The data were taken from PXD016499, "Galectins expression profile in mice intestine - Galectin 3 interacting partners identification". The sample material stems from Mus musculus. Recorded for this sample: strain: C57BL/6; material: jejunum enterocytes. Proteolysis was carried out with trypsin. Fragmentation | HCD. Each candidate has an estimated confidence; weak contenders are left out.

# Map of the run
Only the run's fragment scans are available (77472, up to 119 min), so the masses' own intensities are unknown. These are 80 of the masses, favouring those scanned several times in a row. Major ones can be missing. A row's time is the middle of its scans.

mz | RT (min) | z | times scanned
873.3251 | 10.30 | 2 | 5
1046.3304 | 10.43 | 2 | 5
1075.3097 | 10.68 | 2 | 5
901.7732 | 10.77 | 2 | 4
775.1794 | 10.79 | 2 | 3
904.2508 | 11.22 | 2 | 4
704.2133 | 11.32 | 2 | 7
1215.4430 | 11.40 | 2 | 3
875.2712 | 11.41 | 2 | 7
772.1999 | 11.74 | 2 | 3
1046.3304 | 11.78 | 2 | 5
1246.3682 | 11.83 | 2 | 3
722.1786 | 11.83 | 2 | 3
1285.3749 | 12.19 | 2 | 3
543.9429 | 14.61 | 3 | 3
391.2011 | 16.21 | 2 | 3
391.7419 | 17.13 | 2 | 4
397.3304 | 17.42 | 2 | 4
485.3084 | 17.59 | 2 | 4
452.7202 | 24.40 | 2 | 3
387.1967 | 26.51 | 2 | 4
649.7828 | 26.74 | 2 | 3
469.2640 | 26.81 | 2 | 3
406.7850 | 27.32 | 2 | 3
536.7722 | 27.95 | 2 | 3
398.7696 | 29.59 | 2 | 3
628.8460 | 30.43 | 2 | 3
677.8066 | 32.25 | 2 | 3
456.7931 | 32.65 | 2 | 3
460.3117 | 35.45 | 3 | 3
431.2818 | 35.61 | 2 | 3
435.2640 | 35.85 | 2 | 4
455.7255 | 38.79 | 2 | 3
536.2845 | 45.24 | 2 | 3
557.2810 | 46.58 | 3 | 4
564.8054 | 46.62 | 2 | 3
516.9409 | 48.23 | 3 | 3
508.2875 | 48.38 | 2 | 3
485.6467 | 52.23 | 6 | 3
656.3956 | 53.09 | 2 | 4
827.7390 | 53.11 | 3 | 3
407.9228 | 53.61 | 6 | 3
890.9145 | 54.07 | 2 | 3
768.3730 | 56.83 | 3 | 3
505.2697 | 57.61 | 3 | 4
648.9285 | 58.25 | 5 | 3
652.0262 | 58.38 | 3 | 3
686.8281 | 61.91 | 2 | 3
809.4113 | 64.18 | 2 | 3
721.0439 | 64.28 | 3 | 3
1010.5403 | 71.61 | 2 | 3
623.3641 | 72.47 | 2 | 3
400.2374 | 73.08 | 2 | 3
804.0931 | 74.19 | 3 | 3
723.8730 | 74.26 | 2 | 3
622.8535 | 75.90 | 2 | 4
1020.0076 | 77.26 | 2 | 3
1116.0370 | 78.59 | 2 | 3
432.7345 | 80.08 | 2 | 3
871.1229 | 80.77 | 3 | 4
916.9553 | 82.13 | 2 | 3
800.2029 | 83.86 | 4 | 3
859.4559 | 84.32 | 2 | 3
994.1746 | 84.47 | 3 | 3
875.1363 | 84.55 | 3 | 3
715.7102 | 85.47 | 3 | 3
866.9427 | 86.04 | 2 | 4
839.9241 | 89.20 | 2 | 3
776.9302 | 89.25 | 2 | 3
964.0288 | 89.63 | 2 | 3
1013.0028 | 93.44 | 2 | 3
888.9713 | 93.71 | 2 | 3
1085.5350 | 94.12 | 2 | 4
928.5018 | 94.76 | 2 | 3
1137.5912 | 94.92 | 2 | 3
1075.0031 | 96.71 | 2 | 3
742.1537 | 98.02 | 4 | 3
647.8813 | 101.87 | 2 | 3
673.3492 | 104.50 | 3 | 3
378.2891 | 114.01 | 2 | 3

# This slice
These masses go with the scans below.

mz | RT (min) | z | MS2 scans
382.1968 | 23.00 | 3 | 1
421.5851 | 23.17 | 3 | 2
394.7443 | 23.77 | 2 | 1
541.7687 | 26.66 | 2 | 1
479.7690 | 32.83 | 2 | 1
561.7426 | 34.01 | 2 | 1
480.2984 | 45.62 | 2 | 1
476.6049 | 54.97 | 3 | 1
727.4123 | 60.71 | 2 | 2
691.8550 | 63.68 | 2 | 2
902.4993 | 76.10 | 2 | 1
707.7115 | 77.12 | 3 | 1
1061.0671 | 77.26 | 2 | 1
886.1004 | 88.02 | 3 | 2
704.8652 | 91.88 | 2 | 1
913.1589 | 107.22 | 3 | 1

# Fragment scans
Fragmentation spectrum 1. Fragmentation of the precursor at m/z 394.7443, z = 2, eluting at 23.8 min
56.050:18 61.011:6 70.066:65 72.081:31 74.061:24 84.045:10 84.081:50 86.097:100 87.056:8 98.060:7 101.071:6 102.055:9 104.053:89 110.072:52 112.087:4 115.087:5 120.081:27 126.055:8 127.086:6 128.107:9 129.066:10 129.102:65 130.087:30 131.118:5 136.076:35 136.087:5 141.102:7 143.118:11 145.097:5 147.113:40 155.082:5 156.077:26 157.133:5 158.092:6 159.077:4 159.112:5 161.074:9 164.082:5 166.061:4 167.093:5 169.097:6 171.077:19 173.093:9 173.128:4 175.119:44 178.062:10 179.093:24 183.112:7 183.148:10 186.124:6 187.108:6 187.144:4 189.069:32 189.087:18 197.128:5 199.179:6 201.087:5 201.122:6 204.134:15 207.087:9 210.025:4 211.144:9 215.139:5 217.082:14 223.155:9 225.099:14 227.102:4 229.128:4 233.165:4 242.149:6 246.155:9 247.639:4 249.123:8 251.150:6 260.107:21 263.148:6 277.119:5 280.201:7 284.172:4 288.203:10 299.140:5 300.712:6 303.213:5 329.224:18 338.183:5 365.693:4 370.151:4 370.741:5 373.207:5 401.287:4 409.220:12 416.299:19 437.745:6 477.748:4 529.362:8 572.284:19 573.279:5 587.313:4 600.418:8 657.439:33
First choice: MGAILRK, 99%
Peak labels:
ion	m/z
imm. L/I	86.097
imm. M	104.053
y1-H2O	129.102
imm. K-NH3	84.081
y1	147.113
y6	657.439
b2	189.069
y1-NH3	130.087
b3	260.107
y3	416.299
y6++	329.224
a2	161.074
y5	600.418
y5++	300.712
int GAI	242.149
y2	303.213
imm. R-NH3	112.087

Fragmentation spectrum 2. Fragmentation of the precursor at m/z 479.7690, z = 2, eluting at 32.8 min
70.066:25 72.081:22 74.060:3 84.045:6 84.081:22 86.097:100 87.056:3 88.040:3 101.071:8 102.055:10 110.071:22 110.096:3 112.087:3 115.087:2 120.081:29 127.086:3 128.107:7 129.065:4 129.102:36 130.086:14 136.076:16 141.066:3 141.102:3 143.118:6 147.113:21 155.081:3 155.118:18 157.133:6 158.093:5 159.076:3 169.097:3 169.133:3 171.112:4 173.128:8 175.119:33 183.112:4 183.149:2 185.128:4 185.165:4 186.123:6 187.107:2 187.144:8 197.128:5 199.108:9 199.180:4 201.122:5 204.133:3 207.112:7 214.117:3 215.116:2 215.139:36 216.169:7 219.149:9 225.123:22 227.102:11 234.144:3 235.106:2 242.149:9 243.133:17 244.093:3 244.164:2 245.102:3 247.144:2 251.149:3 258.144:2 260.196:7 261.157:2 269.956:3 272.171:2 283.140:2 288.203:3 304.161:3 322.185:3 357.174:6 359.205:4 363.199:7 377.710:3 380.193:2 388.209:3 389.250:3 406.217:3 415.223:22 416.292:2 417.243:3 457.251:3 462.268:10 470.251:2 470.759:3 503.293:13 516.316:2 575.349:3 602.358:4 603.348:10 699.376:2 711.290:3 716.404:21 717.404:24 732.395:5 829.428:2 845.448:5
First choice: LENVNTLR, 99%
Peak labels:
ion	m/z
imm. L/I	86.097
a2	215.139
y1	175.119
b2-H2O	225.123
imm. V	72.081
y6	716.404
b2	243.133
y4	503.293
imm. E	102.055
imm. E-H2O	84.045
b3	357.174
y1-NH3	158.093
y7	845.448
y5	602.358
imm. N	87.056
y2	288.203
y3	389.250
precursor-H2O++	470.759
imm. T	74.060
imm. R-NH3	112.087
y6-NH3	699.376

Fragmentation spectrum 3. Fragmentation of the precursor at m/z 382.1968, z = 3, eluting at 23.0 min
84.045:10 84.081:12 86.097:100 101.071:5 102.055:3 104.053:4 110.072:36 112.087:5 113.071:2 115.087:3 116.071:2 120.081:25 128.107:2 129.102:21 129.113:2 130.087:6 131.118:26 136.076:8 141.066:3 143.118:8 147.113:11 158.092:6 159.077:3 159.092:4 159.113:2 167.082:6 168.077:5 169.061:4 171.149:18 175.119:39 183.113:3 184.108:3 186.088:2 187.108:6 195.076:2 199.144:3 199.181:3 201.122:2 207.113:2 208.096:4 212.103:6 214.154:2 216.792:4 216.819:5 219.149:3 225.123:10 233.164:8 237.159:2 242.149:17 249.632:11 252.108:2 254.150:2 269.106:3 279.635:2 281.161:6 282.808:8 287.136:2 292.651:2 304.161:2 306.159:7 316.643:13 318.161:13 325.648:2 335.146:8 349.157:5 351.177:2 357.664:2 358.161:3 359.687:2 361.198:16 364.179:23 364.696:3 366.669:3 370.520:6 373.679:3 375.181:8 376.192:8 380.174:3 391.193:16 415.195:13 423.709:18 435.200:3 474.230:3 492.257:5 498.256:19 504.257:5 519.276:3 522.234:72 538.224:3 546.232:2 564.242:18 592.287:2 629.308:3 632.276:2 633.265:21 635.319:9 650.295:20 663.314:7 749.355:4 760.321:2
First choice: QGLPNHHWR, 99%
Peak labels:
ion	m/z
imm. L/I	86.097
y1	175.119
imm. H	110.072
y3	498.256
y6++	423.709
y2	361.198
y4++	318.161
y6-NH3++	415.195
y3++	249.632
imm. Q-NH3	84.045
y4	635.319
y5++	375.181
precursor-H2O+++	376.192
y6+++	282.808
b3-H2O	281.161
a2	158.092
b2-H2O	168.077
a1	101.071
b5-H2O	492.257
imm. R-NH3	112.087
y5	749.355
b2-NH3	169.061
imm. W	159.092
b6-H2O	629.308
y5-NH3++	366.669
b2	186.088
imm. R	129.113

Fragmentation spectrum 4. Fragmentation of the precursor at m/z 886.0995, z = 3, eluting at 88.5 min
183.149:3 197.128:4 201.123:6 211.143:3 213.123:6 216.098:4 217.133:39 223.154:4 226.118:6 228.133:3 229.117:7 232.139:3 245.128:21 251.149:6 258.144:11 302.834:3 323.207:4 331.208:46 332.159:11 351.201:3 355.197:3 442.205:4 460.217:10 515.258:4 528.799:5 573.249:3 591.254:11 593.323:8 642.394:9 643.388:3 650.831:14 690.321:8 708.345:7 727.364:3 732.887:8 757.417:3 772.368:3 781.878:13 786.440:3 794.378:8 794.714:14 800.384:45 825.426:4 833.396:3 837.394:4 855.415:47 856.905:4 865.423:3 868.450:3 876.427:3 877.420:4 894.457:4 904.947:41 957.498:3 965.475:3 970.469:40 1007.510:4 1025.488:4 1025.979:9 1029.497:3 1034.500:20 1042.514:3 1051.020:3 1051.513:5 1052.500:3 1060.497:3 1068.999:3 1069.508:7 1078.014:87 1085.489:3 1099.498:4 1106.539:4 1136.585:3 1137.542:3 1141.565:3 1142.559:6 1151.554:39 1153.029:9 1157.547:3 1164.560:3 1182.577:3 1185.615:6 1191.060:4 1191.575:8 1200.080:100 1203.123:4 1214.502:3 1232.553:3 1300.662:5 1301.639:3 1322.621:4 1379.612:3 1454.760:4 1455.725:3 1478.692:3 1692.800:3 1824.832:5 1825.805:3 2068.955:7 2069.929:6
First choice: TGVPFSQMVFFDDENRNIIDVGR, 99%
Peak labels:
ion	m/z
y20++	1200.080
y18++	1078.014
y14++	855.415
y3	331.208
y20+++	800.384
y15++	904.947
y16++	970.469
int PF-CO	217.133
y19++	1151.554
int PF	245.128
y17++	1034.500
y11++	650.831
y13++	781.878
int PFS	332.159
b3	258.144
int PFSQM	591.254
int PFSQ	460.217
y17-NH3++	1025.979
y10++	593.323
y20-NH3++	1191.575
y12++	708.345
int ID	229.117
y18-NH3++	1069.508
int ID-CO	201.123
y10	1185.615
y9++	528.799
y11	1300.662
int VP	197.128
int SQ	216.098
y20-H2O++	1191.060
y17-H2O++	1025.488
y18-H2O++	1068.999
y2	232.139
int NI	228.133
y14-NH3	1692.800
b4	355.197
y7	786.440

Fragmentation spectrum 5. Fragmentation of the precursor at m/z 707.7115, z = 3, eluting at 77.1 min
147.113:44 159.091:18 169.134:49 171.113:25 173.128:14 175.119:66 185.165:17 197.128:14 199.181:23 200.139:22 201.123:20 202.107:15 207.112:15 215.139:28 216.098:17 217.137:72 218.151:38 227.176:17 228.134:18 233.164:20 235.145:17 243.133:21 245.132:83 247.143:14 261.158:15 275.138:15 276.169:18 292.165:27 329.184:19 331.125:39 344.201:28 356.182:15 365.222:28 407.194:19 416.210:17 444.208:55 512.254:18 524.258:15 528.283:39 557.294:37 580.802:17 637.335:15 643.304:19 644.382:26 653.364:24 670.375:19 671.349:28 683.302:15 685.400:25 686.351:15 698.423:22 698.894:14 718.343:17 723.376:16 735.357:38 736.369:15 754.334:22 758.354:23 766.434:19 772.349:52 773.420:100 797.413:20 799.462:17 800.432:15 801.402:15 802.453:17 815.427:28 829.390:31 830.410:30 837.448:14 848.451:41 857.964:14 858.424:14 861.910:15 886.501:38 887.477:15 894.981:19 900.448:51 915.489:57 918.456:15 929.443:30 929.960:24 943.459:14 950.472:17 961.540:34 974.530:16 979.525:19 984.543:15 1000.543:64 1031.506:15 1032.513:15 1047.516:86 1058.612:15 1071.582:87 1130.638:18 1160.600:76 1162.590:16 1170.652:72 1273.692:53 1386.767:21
First choice: YKDTNLLILFKEDYFAK, 99%
Peak labels:
ion	m/z
y8	1047.516
y9	1160.600
y15++	915.489
int DTNL	444.208
y10	1273.692
y6	772.349
y7	900.448
y1	147.113
b7	848.451
y4	528.283
int DTN	331.125
b6	735.357
y2	218.151
b8	961.540
y3	365.222
b2	292.165
y16+++	653.364
y6-H2O	754.334
y2-H2O	200.139
y11	1386.767
y2-NH3	201.123
y16++	979.525
b3	407.194
int TNL	329.184
y5	643.304
b6-NH3	718.343
y9++	580.802
b7-NH3++	416.210
y8++	524.258
b2-NH3	275.138
y10++	637.335
y14++	857.964

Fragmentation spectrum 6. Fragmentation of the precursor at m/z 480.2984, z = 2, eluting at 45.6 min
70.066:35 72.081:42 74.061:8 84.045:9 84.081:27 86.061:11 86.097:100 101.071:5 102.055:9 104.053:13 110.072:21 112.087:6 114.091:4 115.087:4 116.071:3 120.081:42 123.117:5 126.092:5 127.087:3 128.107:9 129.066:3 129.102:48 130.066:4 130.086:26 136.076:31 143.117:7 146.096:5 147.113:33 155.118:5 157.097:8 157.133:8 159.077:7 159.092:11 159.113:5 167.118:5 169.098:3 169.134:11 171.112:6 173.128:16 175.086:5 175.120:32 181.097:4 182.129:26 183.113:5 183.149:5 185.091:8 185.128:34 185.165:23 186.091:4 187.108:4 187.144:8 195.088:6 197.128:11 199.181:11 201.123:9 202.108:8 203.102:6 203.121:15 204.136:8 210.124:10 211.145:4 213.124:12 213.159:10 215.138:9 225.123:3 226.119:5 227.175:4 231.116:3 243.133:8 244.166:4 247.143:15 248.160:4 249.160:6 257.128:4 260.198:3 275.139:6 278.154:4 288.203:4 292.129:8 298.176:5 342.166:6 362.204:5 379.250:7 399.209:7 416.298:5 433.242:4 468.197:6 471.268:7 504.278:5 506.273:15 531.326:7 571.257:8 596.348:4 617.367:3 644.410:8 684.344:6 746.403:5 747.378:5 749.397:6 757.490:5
First choice: TTLLDKLR, 99%
Peak labels:
ion	m/z
imm. L/I	86.097
y1	175.120
imm. K-NH3	84.081
b2-H2O	185.091
a1	74.061
y5	644.410
y6++	379.250
y4	531.326
b2	203.102
imm. R-NH3	112.087
y6	757.490
b3-H2O	298.176
y3	416.298
y2	288.203

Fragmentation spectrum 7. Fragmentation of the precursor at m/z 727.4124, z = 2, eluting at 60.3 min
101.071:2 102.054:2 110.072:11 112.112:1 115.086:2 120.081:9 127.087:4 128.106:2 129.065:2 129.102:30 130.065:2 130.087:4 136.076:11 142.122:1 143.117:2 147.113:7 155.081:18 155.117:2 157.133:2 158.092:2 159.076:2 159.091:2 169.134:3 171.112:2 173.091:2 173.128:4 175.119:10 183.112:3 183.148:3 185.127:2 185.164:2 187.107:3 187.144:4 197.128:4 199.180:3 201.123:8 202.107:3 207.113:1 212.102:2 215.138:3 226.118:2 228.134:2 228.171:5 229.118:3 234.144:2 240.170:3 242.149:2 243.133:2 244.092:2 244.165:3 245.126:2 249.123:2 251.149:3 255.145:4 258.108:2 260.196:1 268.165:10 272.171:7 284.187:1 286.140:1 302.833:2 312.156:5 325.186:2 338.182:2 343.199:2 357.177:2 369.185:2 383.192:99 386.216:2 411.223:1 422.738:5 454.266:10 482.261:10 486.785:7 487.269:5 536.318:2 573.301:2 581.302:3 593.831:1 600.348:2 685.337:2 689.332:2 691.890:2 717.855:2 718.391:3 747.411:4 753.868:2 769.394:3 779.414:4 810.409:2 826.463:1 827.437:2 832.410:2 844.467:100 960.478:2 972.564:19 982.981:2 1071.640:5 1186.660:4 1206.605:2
First choice: (+26.02)-AGLDVKPFITNPR, 90%
Peak labels:
ion	m/z
y7	844.467
b4	383.192
y8	972.564
b2	155.081
y1	175.119
b5	482.261
b3	268.165
a5	454.266
imm. F	120.081
int LD-CO	201.123
y8++	486.785
y2	272.171
y7++	422.738
y9	1071.640
int VK	228.171
y6	747.411
y2-NH3	255.145
y10	1186.660
int IT-CO	187.144
int IT-H2O	197.128
a2	127.087
int LD	229.118
a3	240.170
int IT	215.138
int GL	171.112
y7-NH3	827.437
y5	600.348
y9++	536.318
int GL-CO	143.117
y3-NH3	369.185
int PFITN	573.301
int NP	212.102
y3	386.216
y1-NH3	158.092
int PF	245.126
int DVK	343.199
int GLD	286.140
y7-H2O	826.463
y10++	593.831

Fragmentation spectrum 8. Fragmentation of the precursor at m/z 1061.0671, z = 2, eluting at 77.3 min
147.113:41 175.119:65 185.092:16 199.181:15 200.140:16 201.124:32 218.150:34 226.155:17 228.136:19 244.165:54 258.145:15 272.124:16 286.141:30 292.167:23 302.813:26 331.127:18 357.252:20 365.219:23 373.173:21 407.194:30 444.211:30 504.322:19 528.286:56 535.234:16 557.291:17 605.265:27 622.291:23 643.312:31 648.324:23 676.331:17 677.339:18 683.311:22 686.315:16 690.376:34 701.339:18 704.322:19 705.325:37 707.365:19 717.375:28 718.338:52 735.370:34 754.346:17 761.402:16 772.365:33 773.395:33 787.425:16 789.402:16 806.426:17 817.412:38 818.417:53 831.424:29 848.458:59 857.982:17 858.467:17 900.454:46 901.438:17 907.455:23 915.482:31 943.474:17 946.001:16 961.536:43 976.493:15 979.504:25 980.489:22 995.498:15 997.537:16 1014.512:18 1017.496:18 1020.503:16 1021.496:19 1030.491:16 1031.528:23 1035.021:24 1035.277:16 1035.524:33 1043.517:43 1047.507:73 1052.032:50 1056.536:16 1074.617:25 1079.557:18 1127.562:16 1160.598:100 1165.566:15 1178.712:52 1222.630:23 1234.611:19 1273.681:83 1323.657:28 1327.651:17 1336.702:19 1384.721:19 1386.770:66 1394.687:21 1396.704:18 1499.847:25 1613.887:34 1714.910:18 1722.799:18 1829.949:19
The same neutral mass as scan 5, at another charge and at about the same time. Shared peaks include that scan's y6, y7, y8, y9, y10, y11, y14++ and y15++.
First choice: YKDTNLLILFKEDYFAK, 99%
Peak labels:
ion	m/z
y9	1160.598
y10	1273.681
y8	1047.507
y11	1386.770
b7	848.458
y4	528.286
b6-NH3	718.338
y7	900.454
b8	961.536
y1	147.113
b6	735.370
y13	1613.887
y2	218.150
y6	772.365
y2-NH3	201.124
y15++	915.482
y5	643.312
b3	407.194
int DTNL	444.211
b7-NH3	831.424
b5-NH3	605.265
y12	1499.847
b9	1074.617
b16-NH3++	979.504
b2	292.167
y3	365.219
b5	622.291
int KED	373.173
int NL	228.136
y15	1829.949
y14	1714.910
int DTN	331.127
b15-H2O++	943.474
y14++	857.982
y6-H2O	754.346
y2-H2O	200.140
y8-NH3	1030.491
int KE	258.145

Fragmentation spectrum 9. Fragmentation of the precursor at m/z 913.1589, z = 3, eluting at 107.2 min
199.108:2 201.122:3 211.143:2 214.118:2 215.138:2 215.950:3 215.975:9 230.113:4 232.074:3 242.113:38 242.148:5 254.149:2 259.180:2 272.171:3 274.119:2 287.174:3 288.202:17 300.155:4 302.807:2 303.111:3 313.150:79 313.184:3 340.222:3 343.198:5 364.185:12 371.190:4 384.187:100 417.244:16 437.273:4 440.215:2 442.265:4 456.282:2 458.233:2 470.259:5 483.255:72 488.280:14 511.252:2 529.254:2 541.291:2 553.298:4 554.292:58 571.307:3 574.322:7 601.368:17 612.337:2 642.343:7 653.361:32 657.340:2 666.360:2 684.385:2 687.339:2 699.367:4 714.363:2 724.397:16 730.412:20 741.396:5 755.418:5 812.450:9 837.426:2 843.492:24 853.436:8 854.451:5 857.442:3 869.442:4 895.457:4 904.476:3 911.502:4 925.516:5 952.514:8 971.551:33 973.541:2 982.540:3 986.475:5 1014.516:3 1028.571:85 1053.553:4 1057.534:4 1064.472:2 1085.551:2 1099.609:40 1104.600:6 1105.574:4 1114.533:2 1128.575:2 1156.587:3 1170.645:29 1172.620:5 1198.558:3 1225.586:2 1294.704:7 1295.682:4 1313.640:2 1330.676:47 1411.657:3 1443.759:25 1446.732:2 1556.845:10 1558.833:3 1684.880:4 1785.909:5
First choice: (+42.01)-AQAAVAVAEVTQLLC(+57.02)AAGGALELAELR, 99%
Peak labels:
ion	m/z
b4	384.187
y10	1028.571
b3	313.150
b5	483.255
b6	554.292
y13	1330.676
y11	1099.609
b2	242.113
y9	971.551
b7	653.361
y12	1170.645
y14	1443.759
y7	843.492
y6	730.412
y5	601.368
y2	288.202
y3	417.244
b8	724.397
y4	488.280
y15	1556.845
b10	952.514
b9	853.436
b13	1294.704
int TQL	343.198
int QL	242.148
int TQ	230.113
b11	1053.553
int AVAE	371.190
int VAE	300.155
int VTQL	442.265
int AAVA	313.184
int C(+57.02)AA	303.111
int C(+57.02)A	232.074
int VT	201.122
int TQLL	456.282
y13-NH3	1313.640
int LC(+57.02)	274.119
a2	214.118

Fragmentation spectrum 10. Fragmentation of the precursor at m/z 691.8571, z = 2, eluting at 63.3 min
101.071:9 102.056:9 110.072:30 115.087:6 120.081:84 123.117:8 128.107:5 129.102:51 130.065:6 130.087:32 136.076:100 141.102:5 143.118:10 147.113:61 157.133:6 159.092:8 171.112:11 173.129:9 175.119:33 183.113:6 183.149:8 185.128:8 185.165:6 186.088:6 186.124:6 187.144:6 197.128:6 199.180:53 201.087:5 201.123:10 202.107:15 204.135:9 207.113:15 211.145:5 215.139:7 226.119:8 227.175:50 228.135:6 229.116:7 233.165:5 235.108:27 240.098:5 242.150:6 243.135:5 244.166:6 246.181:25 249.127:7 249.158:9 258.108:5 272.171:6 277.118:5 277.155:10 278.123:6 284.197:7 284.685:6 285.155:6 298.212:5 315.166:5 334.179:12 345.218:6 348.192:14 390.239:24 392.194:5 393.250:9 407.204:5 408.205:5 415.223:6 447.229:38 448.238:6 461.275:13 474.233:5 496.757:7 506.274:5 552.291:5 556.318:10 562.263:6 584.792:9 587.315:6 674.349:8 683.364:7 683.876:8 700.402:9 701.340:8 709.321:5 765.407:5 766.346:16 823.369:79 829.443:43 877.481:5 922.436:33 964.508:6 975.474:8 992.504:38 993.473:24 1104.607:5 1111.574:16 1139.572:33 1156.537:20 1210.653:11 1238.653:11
First choice: LLYAVGGFDGTNR, 99%
Peak labels:
ion	m/z
imm. Y	136.076
imm. F	120.081
y8	823.369
a2	199.180
b2	227.175
y4	447.229
y1	175.119
y9	922.436
b3	390.239
y10	993.473
y11	1156.537
y7	766.346
int LYA	348.192
b4	461.275
int YAV	334.179
y5	562.263
int AVG	228.135
int AVGG	285.155
y6	709.321

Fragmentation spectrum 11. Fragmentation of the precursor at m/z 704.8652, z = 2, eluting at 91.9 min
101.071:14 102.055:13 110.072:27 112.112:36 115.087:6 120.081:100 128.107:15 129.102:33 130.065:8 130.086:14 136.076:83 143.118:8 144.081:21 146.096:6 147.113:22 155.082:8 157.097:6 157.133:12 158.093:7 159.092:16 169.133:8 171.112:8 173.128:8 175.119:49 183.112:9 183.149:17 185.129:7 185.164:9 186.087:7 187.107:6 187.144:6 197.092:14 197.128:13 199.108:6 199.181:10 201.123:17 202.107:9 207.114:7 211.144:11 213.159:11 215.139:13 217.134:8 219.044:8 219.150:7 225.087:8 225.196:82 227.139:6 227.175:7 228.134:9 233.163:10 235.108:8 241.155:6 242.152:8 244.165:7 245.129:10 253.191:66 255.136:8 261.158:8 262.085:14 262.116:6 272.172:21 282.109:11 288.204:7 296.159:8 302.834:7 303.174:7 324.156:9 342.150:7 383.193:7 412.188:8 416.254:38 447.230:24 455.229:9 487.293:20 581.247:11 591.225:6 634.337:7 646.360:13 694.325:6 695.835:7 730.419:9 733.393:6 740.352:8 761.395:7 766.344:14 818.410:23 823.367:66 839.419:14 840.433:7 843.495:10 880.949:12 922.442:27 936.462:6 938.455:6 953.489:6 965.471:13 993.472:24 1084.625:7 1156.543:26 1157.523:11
Compared with scan 10, the neutral mass is about 26.02 Da heavier. Recurring here: that scan's y1, y4, y7, y8, y9, y10 and y11. Moved by the same mass: that scan's b2 to 253.191, b3 to 416.254, b4 to 487.293.
First choice: (+26.02)-LLYAVGGFDGTNR, 85%
Peak labels:
ion	m/z
imm. F	120.081
imm. Y	136.076
a2	225.196
y8	823.367
b2	253.191
y1	175.119
b3	416.254
a1	112.112
int VG-CO	129.102
y9	922.442
y11	1156.543
y10	993.472
y4	447.230
b4	487.293
y7	766.344
int AVG	228.134
y8++	412.188
int AV-CO	143.118
int YA	235.108
int AV	171.112
y1-NH3	158.093
int YA-CO	207.114
int VG	157.097
int GGF	262.116

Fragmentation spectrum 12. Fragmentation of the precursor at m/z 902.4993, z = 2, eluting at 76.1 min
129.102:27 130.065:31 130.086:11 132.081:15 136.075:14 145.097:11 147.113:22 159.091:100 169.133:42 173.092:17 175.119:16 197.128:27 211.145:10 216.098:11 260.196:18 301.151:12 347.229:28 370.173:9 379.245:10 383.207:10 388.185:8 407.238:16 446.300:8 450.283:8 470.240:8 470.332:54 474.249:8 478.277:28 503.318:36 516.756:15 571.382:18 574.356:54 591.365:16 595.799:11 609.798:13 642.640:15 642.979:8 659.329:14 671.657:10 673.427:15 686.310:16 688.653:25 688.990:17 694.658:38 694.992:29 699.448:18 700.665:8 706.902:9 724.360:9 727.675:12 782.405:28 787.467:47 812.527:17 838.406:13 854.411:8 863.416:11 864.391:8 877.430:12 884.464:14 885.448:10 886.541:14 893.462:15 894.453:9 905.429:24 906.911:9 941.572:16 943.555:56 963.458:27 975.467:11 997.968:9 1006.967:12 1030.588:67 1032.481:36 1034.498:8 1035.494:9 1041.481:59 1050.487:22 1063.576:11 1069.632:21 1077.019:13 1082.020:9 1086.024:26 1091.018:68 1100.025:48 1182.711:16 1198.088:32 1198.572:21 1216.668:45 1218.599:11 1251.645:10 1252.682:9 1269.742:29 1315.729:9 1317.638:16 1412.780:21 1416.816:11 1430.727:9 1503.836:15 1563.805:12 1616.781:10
First choice: TAQSFSLQEIQTPIIK, 99%
Peak labels:
ion	m/z
y4	470.332
y11	1269.742
y1-H2O	129.102
y1	147.113
y9	1069.632
y2	260.196
y5	571.382
y6	699.448
y7	812.527
b2	173.092
y10	1182.711
b12-NH3	1317.638
y8	941.572
y13	1503.836
b3	301.151
a2	145.097
y1-NH3	130.086
y12	1416.816
b8	863.416
b4-H2O	370.173
b4	388.185
Further peaks fit a co-eluting peptide: LGVHALSC(+57.02)HGWVLGEHGDSSVPVWSGVNVAGVSLK/4 at m/z 903.46, with y3 347.229, b4 407.238, y4 446.300, b5 478.277, y5 503.318, y6 574.356, b6 591.365, y7 673.427, y8 787.467, y9 886.541, y10 943.555, y11 1030.588, y12 1216.668

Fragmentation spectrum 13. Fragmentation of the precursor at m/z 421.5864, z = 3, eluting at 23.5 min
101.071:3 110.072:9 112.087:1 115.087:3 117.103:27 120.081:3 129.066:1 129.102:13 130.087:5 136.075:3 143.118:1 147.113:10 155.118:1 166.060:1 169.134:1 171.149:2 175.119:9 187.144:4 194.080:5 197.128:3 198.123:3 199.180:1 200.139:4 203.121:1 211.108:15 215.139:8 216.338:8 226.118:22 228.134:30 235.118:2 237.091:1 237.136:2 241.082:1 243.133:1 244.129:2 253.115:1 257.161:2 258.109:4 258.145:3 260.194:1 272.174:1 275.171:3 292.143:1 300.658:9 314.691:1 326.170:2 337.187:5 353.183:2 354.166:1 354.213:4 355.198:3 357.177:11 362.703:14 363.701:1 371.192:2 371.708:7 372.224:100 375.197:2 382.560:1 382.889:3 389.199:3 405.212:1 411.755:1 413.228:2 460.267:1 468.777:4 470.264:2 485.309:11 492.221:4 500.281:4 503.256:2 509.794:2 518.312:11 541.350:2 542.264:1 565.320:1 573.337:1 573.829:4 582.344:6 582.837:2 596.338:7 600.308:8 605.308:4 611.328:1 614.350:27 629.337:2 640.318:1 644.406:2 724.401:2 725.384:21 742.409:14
First choice: not identified

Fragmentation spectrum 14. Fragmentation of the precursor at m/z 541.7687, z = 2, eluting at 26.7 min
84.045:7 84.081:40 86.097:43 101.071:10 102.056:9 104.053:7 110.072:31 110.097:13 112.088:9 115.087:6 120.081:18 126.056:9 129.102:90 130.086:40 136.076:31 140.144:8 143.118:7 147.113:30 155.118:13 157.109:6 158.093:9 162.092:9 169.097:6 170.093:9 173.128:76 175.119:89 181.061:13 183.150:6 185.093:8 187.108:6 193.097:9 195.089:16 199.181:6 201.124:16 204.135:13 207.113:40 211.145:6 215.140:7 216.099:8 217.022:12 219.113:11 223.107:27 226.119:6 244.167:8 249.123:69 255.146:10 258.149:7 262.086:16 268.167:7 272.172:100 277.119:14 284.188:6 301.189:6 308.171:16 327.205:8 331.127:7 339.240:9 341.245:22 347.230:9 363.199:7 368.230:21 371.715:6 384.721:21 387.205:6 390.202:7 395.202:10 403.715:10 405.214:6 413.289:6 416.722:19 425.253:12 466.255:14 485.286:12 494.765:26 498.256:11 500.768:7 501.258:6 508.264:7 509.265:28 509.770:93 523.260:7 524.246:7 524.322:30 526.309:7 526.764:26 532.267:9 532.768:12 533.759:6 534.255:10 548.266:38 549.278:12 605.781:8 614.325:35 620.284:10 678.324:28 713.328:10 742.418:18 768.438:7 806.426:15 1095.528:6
First choice: (+26.02)-SYKENIM(+15.99)R, 25%
Peak labels:
ion	m/z
precursor-CH4SO++	509.770
y1	175.119
a2	249.123
imm. L/I	86.097
imm. K-NH3	84.081
y5-CH4SO	614.325
imm. Y	136.076
y5	678.324
y6-CH4SO	742.418
y6	806.426
b2	277.119
y4-CH4SO	485.286
precursor-H2O++	532.768
y4	549.278
y6++	403.715
b4	534.255
y6-NH3++	395.202
y1-NH3	158.093
imm. R-NH3	112.088
imm. E	102.056
imm. M	104.053
imm. E-H2O	84.045
b3	405.214
b3-H2O	387.205
y1-H2O	157.109
y6-CH4SO++	371.715

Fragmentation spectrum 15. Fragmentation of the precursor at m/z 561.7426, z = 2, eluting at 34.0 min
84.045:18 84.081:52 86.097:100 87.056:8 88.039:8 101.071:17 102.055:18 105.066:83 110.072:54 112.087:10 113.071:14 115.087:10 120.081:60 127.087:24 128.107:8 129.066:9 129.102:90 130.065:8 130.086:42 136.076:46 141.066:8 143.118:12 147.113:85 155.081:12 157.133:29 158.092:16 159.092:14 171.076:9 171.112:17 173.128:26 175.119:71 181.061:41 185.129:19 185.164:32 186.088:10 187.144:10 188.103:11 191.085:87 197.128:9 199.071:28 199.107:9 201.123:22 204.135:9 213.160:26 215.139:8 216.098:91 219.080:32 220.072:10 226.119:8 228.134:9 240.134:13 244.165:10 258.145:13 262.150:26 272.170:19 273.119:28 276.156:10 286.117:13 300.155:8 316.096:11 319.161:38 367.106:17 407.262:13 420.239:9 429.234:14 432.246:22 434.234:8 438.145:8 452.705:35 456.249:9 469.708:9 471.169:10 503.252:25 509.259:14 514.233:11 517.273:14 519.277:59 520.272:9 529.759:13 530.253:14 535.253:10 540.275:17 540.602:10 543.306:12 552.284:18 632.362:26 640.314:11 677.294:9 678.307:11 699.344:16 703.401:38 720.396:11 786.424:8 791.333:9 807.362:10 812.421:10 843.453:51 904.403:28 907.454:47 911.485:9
First choice: M(+15.99)APEEDWTK, 99%
Peak labels:
ion	m/z
y1-H2O	129.102
a2	191.085
y1	147.113
imm. K-NH3	84.081
y1-NH3	130.086
y7++	452.705
b2	219.080
y7	904.403
imm. E-H2O	84.045
imm. E	102.055
imm. W	159.092
b2-CH4SO	155.081
y5	678.307
imm. D	88.039
y3	434.234
Further peaks fit a co-eluting peptide: SQGM(+15.99)ALSLGDK/2 at m/z 561.78, with b2 216.098, b3 273.119, y3 319.161, y4 432.246, y5 519.277, y6 632.362, y7 703.401, y9 907.454

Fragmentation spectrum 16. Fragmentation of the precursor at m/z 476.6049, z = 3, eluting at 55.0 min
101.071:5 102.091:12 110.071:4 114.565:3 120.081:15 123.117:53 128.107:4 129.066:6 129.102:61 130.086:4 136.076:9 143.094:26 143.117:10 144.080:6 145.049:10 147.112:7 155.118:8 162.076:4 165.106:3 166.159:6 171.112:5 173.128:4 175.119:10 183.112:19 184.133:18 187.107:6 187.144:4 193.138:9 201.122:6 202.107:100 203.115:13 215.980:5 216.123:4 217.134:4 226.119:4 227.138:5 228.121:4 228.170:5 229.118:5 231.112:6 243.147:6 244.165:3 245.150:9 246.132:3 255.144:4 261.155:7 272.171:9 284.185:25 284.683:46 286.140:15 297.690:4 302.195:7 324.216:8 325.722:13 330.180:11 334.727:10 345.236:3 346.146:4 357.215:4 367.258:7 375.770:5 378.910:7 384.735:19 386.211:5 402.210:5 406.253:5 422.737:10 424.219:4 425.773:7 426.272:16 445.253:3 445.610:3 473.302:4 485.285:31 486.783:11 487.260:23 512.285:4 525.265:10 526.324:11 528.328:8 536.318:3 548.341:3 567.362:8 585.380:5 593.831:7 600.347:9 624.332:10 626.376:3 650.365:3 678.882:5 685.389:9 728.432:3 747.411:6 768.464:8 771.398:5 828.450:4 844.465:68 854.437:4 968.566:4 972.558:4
Compared with scan 7, the neutral mass is about 26.02 Da lighter. Shared peaks include scan 7's y5, y6, y7, y7++, y8, y8++, y9++ and y10++. Shifted by that mass: scan 7's b2 to 129.066.
First choice: AGLDVKPFITNPR, 99%
Peak labels:
ion	m/z
y7	844.465
y4	487.260
imm. F	120.081
y8++	486.783
y7++	422.737
y1	175.119
y2	272.171
y5	600.347
y10++	593.831
b2	129.066
y6	747.411
a2	101.071
y3	386.211
y12++	678.882
y2-NH3	255.144
y8	972.558
b8	828.450
y9++	536.318

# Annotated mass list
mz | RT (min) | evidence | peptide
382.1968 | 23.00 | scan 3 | QGLPNHHWR
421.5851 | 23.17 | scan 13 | no label
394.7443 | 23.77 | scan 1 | MGAILRK
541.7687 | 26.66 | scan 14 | (+26.02)-SYKENIM(+15.99)R (only a guess)
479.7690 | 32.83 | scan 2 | LENVNTLR
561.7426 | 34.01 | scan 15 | M(+15.99)APEEDWTK
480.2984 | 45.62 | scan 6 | TTLLDKLR
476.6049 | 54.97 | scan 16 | AGLDVKPFITNPR
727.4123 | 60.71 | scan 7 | (+26.02)-AGLDVKPFITNPR
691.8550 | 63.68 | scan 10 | LLYAVGGFDGTNR
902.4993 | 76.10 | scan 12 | TAQSFSLQEIQTPIIK
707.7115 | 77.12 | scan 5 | YKDTNLLILFKEDYFAK
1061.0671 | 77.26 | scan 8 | YKDTNLLILFKEDYFAK
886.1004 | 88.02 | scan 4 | TGVPFSQMVFFDDENRNIIDVGR
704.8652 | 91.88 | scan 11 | (+26.02)-LLYAVGGFDGTNR
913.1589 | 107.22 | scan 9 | (+42.01)-AQAAVAVAEVTQLLC(+57.02)AAGGALELAELR